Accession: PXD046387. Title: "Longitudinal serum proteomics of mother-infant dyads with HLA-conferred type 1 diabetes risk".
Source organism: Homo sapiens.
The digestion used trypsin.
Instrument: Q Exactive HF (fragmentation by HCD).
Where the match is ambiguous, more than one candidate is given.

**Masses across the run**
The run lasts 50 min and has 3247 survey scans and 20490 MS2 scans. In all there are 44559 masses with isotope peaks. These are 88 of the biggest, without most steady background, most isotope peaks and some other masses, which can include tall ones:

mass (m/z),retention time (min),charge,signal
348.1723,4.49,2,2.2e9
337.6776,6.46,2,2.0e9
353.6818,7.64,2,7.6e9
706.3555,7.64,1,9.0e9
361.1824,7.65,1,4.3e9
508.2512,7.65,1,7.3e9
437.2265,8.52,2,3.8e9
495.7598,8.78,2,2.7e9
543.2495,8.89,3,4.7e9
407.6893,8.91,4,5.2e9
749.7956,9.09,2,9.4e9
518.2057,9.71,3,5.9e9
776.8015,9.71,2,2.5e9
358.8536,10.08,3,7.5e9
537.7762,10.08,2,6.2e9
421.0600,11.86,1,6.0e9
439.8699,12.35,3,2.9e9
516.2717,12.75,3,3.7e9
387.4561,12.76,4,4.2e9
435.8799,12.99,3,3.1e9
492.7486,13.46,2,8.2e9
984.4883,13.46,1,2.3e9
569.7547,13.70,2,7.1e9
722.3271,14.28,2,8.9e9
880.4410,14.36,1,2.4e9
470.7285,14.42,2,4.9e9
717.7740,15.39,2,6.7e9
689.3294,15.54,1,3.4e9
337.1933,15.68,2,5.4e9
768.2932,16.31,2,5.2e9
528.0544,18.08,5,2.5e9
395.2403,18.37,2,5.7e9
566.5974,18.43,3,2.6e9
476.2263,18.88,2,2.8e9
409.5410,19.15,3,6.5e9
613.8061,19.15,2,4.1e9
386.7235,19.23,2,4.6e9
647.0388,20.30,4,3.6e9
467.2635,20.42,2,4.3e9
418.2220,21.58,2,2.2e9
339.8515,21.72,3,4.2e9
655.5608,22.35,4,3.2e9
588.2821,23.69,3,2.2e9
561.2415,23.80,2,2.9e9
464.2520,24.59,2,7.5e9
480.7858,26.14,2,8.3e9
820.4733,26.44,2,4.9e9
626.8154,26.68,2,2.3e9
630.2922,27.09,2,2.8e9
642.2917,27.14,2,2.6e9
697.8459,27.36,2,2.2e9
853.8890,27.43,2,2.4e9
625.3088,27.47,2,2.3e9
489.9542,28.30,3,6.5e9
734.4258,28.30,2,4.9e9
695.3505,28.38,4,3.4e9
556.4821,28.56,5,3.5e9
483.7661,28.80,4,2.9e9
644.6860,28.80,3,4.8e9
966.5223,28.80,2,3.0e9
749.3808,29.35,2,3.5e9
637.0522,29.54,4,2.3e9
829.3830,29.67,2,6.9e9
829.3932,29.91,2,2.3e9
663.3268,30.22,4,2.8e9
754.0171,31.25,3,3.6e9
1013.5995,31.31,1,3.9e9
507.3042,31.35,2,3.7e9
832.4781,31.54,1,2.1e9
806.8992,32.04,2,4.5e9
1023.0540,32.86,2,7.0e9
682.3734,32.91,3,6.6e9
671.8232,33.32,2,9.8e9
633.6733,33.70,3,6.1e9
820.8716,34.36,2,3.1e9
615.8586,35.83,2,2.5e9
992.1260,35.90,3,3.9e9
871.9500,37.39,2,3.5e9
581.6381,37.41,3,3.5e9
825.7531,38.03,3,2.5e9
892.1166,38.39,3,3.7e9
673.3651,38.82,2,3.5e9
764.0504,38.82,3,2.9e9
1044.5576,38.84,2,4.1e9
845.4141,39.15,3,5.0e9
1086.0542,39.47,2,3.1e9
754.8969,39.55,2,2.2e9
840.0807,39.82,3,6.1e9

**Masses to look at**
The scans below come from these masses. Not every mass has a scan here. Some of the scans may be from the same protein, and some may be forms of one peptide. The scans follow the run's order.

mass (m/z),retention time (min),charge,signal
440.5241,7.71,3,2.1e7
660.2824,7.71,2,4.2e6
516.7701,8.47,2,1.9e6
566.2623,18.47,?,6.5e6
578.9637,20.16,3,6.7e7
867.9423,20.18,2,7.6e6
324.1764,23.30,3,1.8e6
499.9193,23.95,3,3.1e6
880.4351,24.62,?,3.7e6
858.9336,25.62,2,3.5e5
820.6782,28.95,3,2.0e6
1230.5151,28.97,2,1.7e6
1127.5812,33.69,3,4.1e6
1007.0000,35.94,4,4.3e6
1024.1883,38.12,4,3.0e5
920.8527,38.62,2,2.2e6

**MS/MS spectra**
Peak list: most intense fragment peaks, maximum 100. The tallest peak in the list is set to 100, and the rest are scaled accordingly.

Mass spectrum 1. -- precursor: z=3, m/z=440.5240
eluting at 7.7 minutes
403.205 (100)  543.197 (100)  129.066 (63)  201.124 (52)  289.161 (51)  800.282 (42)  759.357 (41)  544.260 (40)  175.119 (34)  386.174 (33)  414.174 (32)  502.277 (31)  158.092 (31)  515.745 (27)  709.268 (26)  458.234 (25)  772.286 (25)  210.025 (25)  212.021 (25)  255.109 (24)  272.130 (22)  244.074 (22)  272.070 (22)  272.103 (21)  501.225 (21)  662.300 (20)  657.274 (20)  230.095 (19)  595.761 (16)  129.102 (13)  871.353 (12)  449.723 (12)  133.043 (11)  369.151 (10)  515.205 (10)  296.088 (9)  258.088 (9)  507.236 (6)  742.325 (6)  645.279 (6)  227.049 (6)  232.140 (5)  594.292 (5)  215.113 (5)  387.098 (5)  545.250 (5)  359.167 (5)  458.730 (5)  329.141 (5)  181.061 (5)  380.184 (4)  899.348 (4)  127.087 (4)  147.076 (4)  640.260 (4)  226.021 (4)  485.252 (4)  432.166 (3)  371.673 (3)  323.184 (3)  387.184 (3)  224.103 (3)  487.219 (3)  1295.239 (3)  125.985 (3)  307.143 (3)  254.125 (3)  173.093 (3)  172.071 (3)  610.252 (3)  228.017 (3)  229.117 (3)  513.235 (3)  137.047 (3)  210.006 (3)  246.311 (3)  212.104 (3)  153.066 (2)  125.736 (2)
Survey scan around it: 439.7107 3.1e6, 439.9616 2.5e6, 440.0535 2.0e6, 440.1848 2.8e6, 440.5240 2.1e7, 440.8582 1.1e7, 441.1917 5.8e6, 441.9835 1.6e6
Best hit: EC[+57.0215]DRPC[+57.0215]VNGGR
Probability: 0.99
Alternative assignments: none
Peak identities: 175.119 is y1, 232.140 is y2, 289.161 is y3, 403.205 is y4, 502.277 is y5, 662.300 is y6, 759.357 is y7, 380.184 is y7(2+), 458.234 is y8(2+), 515.745 is y9(2+), 595.761 is y10(2+), 158.092 is y1-17, 215.113 is y2-17, 386.174 is y4-17, 485.252 is y5-17, 645.279 is y6-17, 742.325 is y7-17, 371.673 is y7-17(2+), 449.723 is y8-17(2+), 507.236 is y9-17(2+), 272.070 is b2-18, 387.098 is b3-18, 543.197 is b4-18, 272.103 is b4-18(2+), 800.282 is b6-18, 899.348 is b7-18, 172.071 is internal NG, 230.095 is internal PC[+57.0215]-28, 258.088 is internal PC[+57.0215], 432.166 is internal C[+57.0215]DR, 133.043 is immonium C(cam)

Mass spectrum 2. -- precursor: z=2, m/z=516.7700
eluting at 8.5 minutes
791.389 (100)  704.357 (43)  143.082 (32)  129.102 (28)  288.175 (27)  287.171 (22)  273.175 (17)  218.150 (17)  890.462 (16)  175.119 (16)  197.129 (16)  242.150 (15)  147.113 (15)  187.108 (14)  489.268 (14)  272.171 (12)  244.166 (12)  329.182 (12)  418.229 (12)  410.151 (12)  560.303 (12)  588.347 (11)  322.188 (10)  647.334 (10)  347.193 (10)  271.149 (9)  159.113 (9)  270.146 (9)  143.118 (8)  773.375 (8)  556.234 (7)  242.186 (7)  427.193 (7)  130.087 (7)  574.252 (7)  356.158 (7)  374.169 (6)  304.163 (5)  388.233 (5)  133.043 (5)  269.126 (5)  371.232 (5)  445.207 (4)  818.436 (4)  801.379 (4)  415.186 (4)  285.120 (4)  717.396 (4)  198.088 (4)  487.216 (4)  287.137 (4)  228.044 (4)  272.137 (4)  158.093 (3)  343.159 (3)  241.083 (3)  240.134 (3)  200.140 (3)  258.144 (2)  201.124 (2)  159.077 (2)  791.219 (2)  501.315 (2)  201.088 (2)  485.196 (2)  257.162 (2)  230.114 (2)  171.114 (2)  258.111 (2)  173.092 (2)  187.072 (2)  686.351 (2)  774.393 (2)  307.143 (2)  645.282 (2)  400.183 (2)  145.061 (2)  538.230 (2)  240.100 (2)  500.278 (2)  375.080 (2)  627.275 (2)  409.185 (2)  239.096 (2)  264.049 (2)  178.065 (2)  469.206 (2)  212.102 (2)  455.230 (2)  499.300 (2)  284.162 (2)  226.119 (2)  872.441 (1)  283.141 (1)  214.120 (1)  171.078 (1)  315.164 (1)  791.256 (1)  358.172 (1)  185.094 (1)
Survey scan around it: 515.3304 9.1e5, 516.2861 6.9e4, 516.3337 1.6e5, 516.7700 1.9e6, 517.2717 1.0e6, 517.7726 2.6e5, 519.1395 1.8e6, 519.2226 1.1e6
Best hit: AAVSGSAAAEAK
Probability: 0.99
Alternative assignments: none
Peak identities: 147.113 is y1, 218.150 is y2, 347.193 is y3, 418.229 is y4, 489.268 is y5, 560.303 is y6, 647.334 is y7, 704.357 is y8, 791.389 is y9, 890.462 is y10, 143.082 is b2, 242.150 is b3, 329.182 is b4, 686.351 is b9, 129.102 is y1-18, 130.087 is y1-17, 200.140 is y2-18, 201.124 is y2-17, 315.164 is y7-18(2+), 773.375 is y9-18, 872.441 is y10-18, 455.230 is b6-18, 143.118 is internal AV-28, 145.061 is internal SG, 159.077 is internal SA, 159.113 is internal VS-28, 171.114 is internal AV, 173.092 is internal AE-28, 187.108 is internal VS, 201.088 is internal AE, 212.102 is internal SAA-18, 214.120 is internal AAA, 230.114 is internal SAA, 240.134 is internal AVS-18, 258.144 is internal AVS, 287.137 is internal GSAA, 343.159 is internal AAAE

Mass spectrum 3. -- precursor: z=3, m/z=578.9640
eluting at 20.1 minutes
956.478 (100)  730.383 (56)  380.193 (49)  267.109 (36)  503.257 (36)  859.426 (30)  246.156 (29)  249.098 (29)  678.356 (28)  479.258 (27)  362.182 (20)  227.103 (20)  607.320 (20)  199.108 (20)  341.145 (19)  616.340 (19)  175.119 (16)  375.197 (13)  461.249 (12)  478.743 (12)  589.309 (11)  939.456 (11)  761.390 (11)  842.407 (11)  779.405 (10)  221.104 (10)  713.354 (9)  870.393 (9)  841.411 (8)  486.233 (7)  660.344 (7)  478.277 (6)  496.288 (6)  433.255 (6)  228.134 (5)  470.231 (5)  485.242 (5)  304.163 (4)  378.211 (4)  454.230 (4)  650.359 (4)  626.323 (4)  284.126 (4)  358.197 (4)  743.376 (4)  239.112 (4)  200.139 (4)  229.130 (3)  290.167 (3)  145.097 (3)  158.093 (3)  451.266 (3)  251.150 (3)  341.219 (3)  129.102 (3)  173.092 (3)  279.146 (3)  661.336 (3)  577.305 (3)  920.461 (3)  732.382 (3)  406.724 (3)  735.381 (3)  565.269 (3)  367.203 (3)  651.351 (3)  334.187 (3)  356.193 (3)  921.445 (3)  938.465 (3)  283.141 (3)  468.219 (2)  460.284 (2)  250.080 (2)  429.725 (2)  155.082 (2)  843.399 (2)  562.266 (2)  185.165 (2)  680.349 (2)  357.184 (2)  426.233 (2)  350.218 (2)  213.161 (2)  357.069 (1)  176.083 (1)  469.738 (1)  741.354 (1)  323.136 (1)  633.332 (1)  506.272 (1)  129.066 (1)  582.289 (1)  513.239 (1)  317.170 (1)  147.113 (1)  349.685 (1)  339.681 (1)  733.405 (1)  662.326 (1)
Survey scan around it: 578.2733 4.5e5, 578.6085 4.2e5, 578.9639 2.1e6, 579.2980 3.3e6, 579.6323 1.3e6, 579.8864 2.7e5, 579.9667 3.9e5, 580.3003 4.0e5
Best hit: EHLVQATPENLQEAR
Probability: 0.99
Alternative assignments: none
Peak identities: 175.119 is y1, 246.156 is y2, 375.197 is y3, 503.257 is y4, 616.340 is y5, 730.383 is y6, 859.426 is y7, 956.478 is y8, 478.743 is y8(2+), 267.109 is b2, 380.193 is b3, 479.258 is b4, 607.320 is b5, 304.163 is b5(2+), 678.356 is b6, 339.681 is b6(2+), 779.405 is b7, 158.093 is y1-17, 229.130 is y2-17, 357.184 is y3-18, 485.242 is y4-18, 486.233 is y4-17, 713.354 is y6-17, 841.411 is y7-18, 842.407 is y7-17, 938.465 is y8-18, 939.456 is y8-17, 469.738 is y8-18(2+), 470.231 is y8-17(2+), 249.098 is b2-18, 362.182 is b3-18, 461.249 is b4-18, 589.309 is b5-18, 660.344 is b6-18, 661.336 is b6-17, 761.390 is b7-18, 429.725 is b8-18(2+), 239.112 is a2, 451.266 is a4, 650.359 is a6, 145.097 is internal AT-28, 155.082 is internal AT-18, 173.092 is internal AT, 185.165 is internal LV-28, 199.108 is internal TP, 200.139 is internal VQ-28, 213.161 is internal LV, 227.103 is internal PE, 228.134 is internal VQ, 251.150 is internal HL, 323.136 is internal PEN-18, 341.145 is internal PEN, 341.219 is internal LVQ, 350.218 is internal HLV, 356.193 is internal NLQ, 454.230 is internal PENL, 478.277 is internal HLVQ, 582.289 is internal PENLQ

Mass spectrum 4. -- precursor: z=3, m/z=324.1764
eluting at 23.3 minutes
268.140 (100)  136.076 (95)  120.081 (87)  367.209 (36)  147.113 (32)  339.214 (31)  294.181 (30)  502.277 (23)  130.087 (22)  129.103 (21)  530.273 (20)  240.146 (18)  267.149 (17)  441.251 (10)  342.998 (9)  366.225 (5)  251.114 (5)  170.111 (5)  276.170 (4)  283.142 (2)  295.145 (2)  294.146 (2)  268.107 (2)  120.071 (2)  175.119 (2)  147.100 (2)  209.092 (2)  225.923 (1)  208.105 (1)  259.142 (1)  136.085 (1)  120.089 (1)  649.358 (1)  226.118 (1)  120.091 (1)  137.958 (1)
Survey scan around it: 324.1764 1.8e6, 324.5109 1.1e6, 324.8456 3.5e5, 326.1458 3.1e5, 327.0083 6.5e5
Best hit: [-18.0106]-ERVYFFK
Probability: 0.50
Alternative assignments: other (0.50)
Peak identities: 147.113 is y1, 294.181 is y2, 441.251 is y3, 268.140 is b2, 367.209 is b3, 530.273 is b4, 129.103 is y1-18, 130.087 is y1-17, 276.170 is y2-18, 294.146 is y4-17(2+), 251.114 is b2-17, 240.146 is a2, 339.214 is a3, 502.277 is a4, 267.149 is internal FF-28, 295.145 is internal FF, 120.081 is immonium F, 136.076 is immonium Y

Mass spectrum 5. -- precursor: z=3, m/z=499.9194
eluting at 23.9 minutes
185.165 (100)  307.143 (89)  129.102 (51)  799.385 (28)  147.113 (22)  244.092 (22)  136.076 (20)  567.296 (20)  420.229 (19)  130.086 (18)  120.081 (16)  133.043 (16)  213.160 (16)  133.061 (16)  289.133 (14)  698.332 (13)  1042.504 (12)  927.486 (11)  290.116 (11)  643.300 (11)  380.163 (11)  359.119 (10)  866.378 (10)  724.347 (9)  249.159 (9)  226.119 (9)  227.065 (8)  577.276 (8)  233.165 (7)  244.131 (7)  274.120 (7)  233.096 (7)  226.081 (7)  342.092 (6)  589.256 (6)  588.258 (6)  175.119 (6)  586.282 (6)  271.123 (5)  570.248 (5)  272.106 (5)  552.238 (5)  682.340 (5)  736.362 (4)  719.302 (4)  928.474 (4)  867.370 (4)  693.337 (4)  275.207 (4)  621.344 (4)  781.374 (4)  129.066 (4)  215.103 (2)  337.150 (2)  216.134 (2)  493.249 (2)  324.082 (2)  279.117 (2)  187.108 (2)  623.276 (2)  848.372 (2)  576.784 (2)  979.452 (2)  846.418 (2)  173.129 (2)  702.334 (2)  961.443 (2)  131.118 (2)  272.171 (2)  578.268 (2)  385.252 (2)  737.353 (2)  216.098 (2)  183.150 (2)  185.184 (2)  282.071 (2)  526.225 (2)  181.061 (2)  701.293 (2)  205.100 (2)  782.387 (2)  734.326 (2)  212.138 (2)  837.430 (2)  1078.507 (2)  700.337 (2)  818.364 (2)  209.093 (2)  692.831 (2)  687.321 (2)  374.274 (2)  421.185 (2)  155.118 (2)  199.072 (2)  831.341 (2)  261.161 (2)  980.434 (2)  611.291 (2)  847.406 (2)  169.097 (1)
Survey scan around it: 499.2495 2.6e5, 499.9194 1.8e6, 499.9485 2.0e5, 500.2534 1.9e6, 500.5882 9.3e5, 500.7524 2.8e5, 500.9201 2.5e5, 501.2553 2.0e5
Best hit: LVDQDKTMFIC[+57.0215]K
Probability: 0.99
Alternative assignments: none
Peak identities: 147.113 is y1, 307.143 is y2, 420.229 is y3, 567.296 is y4, 698.332 is y5, 799.385 is y6, 927.486 is y7, 1042.504 is y8, 643.300 is y10(2+), 692.831 is y11(2+), 213.160 is b2, 129.102 is y1-18, 130.086 is y1-17, 289.133 is y2-18, 290.116 is y2-17, 781.374 is y6-18, 576.784 is y9-18(2+), 577.276 is y9-17(2+), 682.340 is b6-17, 185.165 is a2, 187.108 is internal VD-28, 205.100 is internal TM-28, 215.103 is internal VD, 216.098 is internal DQ-28, 216.134 is internal DK-28, 233.096 is internal TM, 233.165 is internal FI-28, 244.092 is internal DQ, 244.131 is internal DK, 261.161 is internal FI, 274.120 is internal IC[+57.0215], 279.117 is internal MF, 359.119 is internal DQD, 380.163 is internal TMF, 493.249 is internal TMFI, 120.081 is immonium F, 133.043 is immonium C(cam)

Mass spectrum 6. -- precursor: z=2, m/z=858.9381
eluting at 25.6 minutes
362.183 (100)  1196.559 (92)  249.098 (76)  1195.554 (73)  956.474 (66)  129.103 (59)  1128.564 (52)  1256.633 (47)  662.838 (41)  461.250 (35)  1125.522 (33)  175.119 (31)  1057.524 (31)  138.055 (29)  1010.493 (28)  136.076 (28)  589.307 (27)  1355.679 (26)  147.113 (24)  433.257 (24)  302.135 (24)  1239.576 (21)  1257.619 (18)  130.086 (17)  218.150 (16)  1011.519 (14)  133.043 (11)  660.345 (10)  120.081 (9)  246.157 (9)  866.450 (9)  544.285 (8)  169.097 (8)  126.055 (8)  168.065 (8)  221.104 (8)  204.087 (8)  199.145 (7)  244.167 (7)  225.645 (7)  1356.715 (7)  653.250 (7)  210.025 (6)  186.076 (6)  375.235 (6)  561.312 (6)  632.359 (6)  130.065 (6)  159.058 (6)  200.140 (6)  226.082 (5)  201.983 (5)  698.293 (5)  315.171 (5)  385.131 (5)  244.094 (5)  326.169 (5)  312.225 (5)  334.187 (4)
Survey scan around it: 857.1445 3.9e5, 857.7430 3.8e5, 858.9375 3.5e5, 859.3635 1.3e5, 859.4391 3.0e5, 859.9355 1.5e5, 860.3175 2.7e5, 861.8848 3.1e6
Compared with scan 3, this peptide measures about 18.01 Da lighter. Recurring here: scan 3's y1, y2 and y8. Shifted by that mass: that scan's b2 to 249.098, b3 to 362.183, b4 to 461.250, b5 to 589.307, b6 to 660.345.
Best hit: [-18.0106]-EHLVQATPENLQEAR
Probability: 0.70
Alternative assignments: other (0.30)
Peak identities: 175.119 is y1, 246.157 is y2, 956.474 is y8, 1057.524 is y9, 1128.564 is y10, 1256.633 is y11, 1355.679 is y12, 249.098 is b2, 362.183 is b3, 461.250 is b4, 589.307 is b5, 660.345 is b6, 1239.576 is y11-17, 662.838 is b12-18(2+), 221.104 is a2, 334.187 is a3, 433.257 is a4, 561.312 is a5, 226.082 is internal EN-18, 244.094 is internal EN

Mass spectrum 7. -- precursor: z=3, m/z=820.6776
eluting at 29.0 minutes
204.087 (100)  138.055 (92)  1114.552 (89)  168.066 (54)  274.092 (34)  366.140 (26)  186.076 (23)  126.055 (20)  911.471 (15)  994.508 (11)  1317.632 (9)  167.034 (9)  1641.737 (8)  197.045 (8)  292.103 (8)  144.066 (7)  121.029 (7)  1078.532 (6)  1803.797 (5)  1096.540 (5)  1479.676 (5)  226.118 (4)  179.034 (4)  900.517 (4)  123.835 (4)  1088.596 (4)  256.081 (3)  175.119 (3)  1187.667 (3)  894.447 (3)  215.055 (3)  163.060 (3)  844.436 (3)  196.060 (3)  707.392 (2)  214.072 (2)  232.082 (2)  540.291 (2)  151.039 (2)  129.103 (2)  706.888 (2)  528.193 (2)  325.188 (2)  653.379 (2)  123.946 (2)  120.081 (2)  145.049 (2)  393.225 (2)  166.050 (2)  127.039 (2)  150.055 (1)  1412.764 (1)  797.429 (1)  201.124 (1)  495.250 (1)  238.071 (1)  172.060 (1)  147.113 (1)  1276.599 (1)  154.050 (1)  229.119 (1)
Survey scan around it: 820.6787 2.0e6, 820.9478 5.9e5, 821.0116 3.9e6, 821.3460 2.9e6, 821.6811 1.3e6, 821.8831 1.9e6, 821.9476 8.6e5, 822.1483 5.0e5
Best hit: N[+1548.5448]GSLFAFR
Probability: 0.90
Alternative assignments: none
Peak identities: 175.119 is y1, 393.225 is y3, 540.291 is y4, 653.379 is y5, 797.429 is y7, 138.055 is HexNAc fragment, 144.066 is HexNAc fragment, 168.066 is HexNAc-2H2O, 186.076 is HexNAc-H2O, 204.087 is HexNAc, 274.092 is NeuAc-H2O, 292.103 is NeuAc, 366.140 is HexHexNAc, 528.193 is Hex2HexNAc, 911.471 is Y0, 1114.552 is Y1, 1317.632 is Y2, 1479.676 is Y3, 1641.737 is Y4, 1803.797 is Y5, 201.124 is internal SL, 120.081 is immonium F

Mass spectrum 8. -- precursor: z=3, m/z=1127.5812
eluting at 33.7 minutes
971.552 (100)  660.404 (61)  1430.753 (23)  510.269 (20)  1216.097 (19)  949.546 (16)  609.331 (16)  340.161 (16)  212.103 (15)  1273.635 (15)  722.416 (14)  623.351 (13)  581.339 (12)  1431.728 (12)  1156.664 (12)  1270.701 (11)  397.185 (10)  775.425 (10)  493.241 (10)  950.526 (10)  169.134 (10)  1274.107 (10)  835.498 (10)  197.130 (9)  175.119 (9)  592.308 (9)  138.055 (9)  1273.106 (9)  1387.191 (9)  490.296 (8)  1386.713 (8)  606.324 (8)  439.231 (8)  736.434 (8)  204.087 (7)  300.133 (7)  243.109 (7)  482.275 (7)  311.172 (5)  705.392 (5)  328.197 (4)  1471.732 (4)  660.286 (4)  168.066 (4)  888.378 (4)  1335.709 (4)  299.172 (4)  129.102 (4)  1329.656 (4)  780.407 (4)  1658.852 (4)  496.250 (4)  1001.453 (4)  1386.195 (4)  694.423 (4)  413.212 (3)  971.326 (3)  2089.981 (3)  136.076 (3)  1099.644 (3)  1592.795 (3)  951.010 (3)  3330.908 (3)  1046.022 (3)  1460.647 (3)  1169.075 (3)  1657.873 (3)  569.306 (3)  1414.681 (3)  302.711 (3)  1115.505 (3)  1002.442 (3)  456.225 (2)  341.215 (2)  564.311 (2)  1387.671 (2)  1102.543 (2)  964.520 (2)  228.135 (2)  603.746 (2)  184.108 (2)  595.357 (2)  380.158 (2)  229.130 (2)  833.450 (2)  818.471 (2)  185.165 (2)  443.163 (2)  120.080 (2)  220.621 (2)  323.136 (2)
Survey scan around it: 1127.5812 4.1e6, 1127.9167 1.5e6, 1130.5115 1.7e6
Best hit: VPNQGIIINPMLSDETNIC[+57.0215]NGKPVDGLTTLR with an M+1 precursor
Probability: 0.85
Alternative assignments: other (0.15)
Peak identities: 175.119 is y1, 490.296 is y4, 660.404 is y6, 775.425 is y7, 971.552 is y9, 1099.644 is y10, 1156.664 is y11, 1270.701 is y12, 1430.753 is y13, 1657.873 is y15, 2089.981 is y19, 1216.097 is y22(2+), 1273.106 is y23(2+), 1329.656 is y24(2+), 1386.195 is y25(2+), 197.130 is b2, 311.172 is b3, 439.231 is b4, 496.250 is b5, 609.331 is b6, 722.416 is b7, 835.498 is b8, 949.546 is b9, 592.308 is b6-17, 705.392 is b7-17, 818.471 is b8-17, 169.134 is a2, 581.339 is a6, 694.423 is a7, 184.108 is internal PN-28, 212.103 is internal PN, 228.135 is internal IN, 243.109 is internal NQ, 299.172 is internal QGI, 340.161 is internal PNQ, 341.215 is internal IIN, 397.185 is internal PNQG, 413.212 is internal NQGI, 456.225 is internal INPM, 510.269 is internal PNQGI, 623.351 is internal PNQGII

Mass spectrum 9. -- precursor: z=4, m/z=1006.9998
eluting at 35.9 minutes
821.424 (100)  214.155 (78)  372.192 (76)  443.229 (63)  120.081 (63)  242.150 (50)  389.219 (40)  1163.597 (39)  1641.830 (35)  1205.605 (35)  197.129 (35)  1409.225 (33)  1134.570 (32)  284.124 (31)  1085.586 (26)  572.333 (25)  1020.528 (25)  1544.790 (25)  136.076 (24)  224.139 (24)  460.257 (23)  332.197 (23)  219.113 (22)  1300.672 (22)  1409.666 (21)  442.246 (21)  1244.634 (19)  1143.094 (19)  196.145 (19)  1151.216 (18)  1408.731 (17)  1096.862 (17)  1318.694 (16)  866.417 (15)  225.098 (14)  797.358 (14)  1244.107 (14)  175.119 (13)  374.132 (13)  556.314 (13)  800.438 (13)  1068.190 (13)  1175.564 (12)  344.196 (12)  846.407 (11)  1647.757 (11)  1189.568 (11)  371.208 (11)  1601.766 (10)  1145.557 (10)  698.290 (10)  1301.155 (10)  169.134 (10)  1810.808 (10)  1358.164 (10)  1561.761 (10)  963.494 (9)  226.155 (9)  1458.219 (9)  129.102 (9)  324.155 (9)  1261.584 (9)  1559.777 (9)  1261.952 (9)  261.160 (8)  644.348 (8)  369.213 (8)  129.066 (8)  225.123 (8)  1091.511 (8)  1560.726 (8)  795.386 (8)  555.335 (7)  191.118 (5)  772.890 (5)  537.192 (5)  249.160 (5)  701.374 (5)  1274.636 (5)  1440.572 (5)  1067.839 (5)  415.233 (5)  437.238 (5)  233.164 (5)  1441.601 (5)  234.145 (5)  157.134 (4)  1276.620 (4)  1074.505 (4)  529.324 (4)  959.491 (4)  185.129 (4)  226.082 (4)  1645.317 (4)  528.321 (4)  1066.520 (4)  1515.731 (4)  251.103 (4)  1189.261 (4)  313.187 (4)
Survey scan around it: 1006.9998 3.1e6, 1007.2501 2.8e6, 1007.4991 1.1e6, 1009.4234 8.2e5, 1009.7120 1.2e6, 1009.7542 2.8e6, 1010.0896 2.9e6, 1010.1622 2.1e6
Best hit: QLFALYSGN[+0.9840]DVTDISDDRFPKPPEIANGYVEHLFR
Probability: 0.60
Alternative assignments: QLFALYSGNDVTDISDDRFPKPPEIANGYVEHLFR with an M+1 precursor (0.25); other (0.15)
Peak identities (best match): 175.119 is y1, 572.333 is y4, 701.374 is y5, 800.438 is y6, 963.494 is y7, 1020.528 is y8, 1134.570 is y9, 1205.605 is y10, 1318.694 is y11, 1544.790 is y13, 772.890 is y13(2+), 1641.830 is y14, 821.424 is y14(2+), 1085.586 is y18(2+), 1143.094 is y19(2+), 1244.107 is y21(2+), 1300.672 is y22(2+), 1358.164 is y23(2+), 1458.219 is y25(2+), 1515.731 is y26(2+), 1601.766 is y28(2+), 1068.190 is y28(3+), 1645.317 is y29(2+), 1189.261 is y31(3+), 1261.952 is y33(3+), 242.150 is b2, 389.219 is b3, 460.257 is b4, 795.386 is b21(3+), 224.139 is b2-18, 225.123 is b2-17, 371.208 is b3-18, 372.192 is b3-17, 442.246 is b4-18, 443.229 is b4-17, 555.335 is b5-18, 556.314 is b5-17, 214.155 is a2, 157.134 is internal AL-28, 185.129 is internal AL, 191.118 is internal FA-28, 219.113 is internal FA, 226.155 is internal PK, 233.164 is internal LF-28, 251.103 is internal YS, 261.160 is internal LF, 324.155 is internal PPE, 332.197 is internal LFA, 437.238 is internal PPEI, 529.324 is internal RFPK, 120.081 is immonium F, 136.076 is immonium Y

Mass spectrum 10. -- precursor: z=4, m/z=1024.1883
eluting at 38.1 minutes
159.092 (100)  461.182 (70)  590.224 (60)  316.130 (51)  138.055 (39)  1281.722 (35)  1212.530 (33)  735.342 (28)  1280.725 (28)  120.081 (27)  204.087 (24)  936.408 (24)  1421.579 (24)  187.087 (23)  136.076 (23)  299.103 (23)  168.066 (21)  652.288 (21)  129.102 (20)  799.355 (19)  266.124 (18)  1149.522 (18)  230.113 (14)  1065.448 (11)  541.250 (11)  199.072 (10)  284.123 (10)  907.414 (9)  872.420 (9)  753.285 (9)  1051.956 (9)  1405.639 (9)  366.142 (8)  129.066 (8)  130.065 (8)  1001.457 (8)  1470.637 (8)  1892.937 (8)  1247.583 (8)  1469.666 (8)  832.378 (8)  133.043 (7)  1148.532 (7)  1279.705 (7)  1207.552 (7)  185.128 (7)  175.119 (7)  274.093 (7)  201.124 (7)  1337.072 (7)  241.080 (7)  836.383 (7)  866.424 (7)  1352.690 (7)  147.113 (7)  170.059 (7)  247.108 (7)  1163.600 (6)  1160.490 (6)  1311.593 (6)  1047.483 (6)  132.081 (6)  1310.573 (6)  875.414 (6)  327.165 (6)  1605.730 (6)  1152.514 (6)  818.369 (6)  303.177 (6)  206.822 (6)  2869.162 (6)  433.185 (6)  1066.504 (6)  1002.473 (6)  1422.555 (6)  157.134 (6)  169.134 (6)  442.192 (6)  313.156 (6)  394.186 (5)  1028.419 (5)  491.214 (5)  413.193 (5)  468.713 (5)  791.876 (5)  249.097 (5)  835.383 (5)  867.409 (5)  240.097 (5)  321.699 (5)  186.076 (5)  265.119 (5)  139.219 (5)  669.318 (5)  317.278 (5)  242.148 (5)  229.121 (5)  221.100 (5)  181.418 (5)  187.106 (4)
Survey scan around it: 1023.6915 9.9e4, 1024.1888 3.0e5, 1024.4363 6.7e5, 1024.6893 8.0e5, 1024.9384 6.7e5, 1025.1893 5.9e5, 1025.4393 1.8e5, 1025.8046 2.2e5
Best hit: [-17.0265]-QYWEYQFQHQPSQEEC[+57.0215]EGSSLSAVFEHFAMM[+15.9949]QR
Probability: 0.80
Alternative assignments: [-17.0265]-QYWEYQFQHQPSQEEC[+57.0215]EGSSLSAVFEHFAM[+15.9949]MQR (0.15)
Peak identities (best match): 175.119 is y1, 303.177 is y2, 652.288 is y5, 799.355 is y6, 936.408 is y7, 468.713 is y7(2+), 1065.448 is y8, 1212.530 is y9, 1311.593 is y10, 1469.666 is y12, 735.342 is y12(2+), 791.876 is y13(2+), 835.383 is y14(2+), 907.414 is y16(2+), 1051.956 is y18(2+), 1337.072 is y23(2+), 461.182 is b3, 590.224 is b4, 753.285 is b5, 1028.419 is b7, 1421.579 is b10, 872.420 is y7-64, 1001.457 is y8-64, 1148.532 is y9-64, 875.414 is y16-64(2+), 247.108 is a2, 433.185 is a3, 201.124 is internal SL, 266.124 is internal QH, 316.130 is internal WE, 413.193 is internal FQH, 442.192 is internal PSQE, 541.250 is internal QFQH, 120.081 is immonium F, 133.043 is immonium C(cam), 136.076 is immonium Y, 159.092 is immonium W

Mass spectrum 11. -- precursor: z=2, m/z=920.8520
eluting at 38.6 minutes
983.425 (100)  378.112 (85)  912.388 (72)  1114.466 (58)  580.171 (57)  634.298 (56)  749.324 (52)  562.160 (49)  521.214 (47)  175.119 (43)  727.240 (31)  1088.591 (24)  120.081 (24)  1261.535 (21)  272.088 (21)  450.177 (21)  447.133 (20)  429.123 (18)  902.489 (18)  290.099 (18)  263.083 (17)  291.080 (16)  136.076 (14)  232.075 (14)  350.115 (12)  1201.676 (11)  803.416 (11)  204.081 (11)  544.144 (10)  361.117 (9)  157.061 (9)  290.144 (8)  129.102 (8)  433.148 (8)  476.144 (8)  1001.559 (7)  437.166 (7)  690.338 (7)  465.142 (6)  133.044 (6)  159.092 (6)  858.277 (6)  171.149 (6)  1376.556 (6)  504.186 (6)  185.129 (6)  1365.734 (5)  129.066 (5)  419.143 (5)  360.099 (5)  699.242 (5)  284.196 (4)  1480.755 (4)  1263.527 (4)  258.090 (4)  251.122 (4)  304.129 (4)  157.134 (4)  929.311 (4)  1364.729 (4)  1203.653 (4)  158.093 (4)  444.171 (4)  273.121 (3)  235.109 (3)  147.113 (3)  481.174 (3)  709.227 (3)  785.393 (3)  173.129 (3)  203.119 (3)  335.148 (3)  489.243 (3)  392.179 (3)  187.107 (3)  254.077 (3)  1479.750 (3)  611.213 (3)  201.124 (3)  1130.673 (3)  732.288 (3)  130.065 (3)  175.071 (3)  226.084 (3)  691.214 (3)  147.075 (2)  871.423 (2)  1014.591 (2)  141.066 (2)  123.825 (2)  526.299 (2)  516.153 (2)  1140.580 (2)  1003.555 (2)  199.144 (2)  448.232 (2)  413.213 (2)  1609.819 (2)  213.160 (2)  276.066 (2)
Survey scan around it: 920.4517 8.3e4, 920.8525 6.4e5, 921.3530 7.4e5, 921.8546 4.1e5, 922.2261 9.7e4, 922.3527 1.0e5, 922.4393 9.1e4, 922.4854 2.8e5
Best hit: C[+39.9949]FSSDFMAYDIAC[+57.0215]DR
Probability: 0.75
Alternative assignments: other (0.25)
Peak identities: 175.119 is y1, 290.144 is y2, 450.177 is y3, 521.214 is y4, 634.298 is y5, 749.324 is y6, 912.388 is y7, 983.425 is y8, 1114.466 is y9, 1261.535 is y10, 1376.556 is y11, 291.080 is b2, 378.112 is b3, 465.142 is b4, 580.171 is b5, 727.240 is b6, 858.277 is b7, 929.311 is b8, 158.093 is y1-17, 273.121 is y2-17, 433.148 is y3-17, 504.186 is y4-17, 360.099 is b3-18, 447.133 is b4-18, 562.160 is b5-18, 709.227 is b6-18, 263.083 is a2, 350.115 is a3, 699.242 is a6, 147.075 is internal SS-28, 157.061 is internal SS-18, 157.134 is internal IA-28, 175.071 is internal SS, 185.129 is internal IA, 204.081 is internal AC[+57.0215]-28, 232.075 is internal AC[+57.0215], 235.109 is internal FS, 272.088 is internal SSD-18, 276.066 is internal C[+57.0215]D, 290.099 is internal SSD, 392.179 is internal YDI, 437.166 is internal FSSD, 481.174 is internal SDFM, 120.081 is immonium F, 133.044 is immonium C(cam), 136.076 is immonium Y

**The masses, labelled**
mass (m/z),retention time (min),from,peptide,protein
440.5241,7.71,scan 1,EC[+57.0215]DRPC[+57.0215]VNGGR,ATRN
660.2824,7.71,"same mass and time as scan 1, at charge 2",EC[+57.0215]DRPC[+57.0215]VNGGR,ATRN
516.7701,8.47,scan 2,AAVSGSAAAEAK,ATRN
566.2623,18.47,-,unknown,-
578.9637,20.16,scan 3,EHLVQATPENLQEAR,ITIH3
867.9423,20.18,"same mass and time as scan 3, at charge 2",EHLVQATPENLQEAR,ITIH3
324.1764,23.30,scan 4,[-18.0106]-ERVYFFK (only a guess),"VTN, if the peptide is right"
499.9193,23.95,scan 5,LVDQDKTMFIC[+57.0215]K,CFI
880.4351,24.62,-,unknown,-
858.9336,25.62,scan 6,[-18.0106]-EHLVQATPENLQEAR (uncertain),"ITIH3, if the peptide is right"
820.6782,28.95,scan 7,N[+1548.5448]GSLFAFR,VTN
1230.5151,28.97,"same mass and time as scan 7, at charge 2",N[+1548.5448]GSLFAFR,VTN
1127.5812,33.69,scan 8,VPNQGIIINPMLSDETNIC[+57.0215]NGKPVDGLTTLR with an M+1 precursor,PRG4
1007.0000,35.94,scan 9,QLFALYSGN[+0.9840]DVTDISDDRFPKPPEIANGYVEHLFR (uncertain),HPR
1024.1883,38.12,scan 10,[-17.0265]-QYWEYQFQHQPSQEEC[+57.0215]EGSSLSAVFEHFAMM[+15.9949]QR (site uncertain),VTN
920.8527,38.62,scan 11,C[+39.9949]FSSDFMAYDIAC[+57.0215]DR (uncertain),"ATRN, if the peptide is right"

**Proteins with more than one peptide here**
- Scans 1 and 2: 2 peptides of Attractin (ATRN, O75882). These scans cover residues 88-110 of its 1429 residues. Scan 11 may belong here too.
- Scans 7 and 10: 2 peptides of Vitronectin (VTN, P04004). These scans cover residues 169-176 and 278-310 of its 478 residues. Scan 4 may belong here too.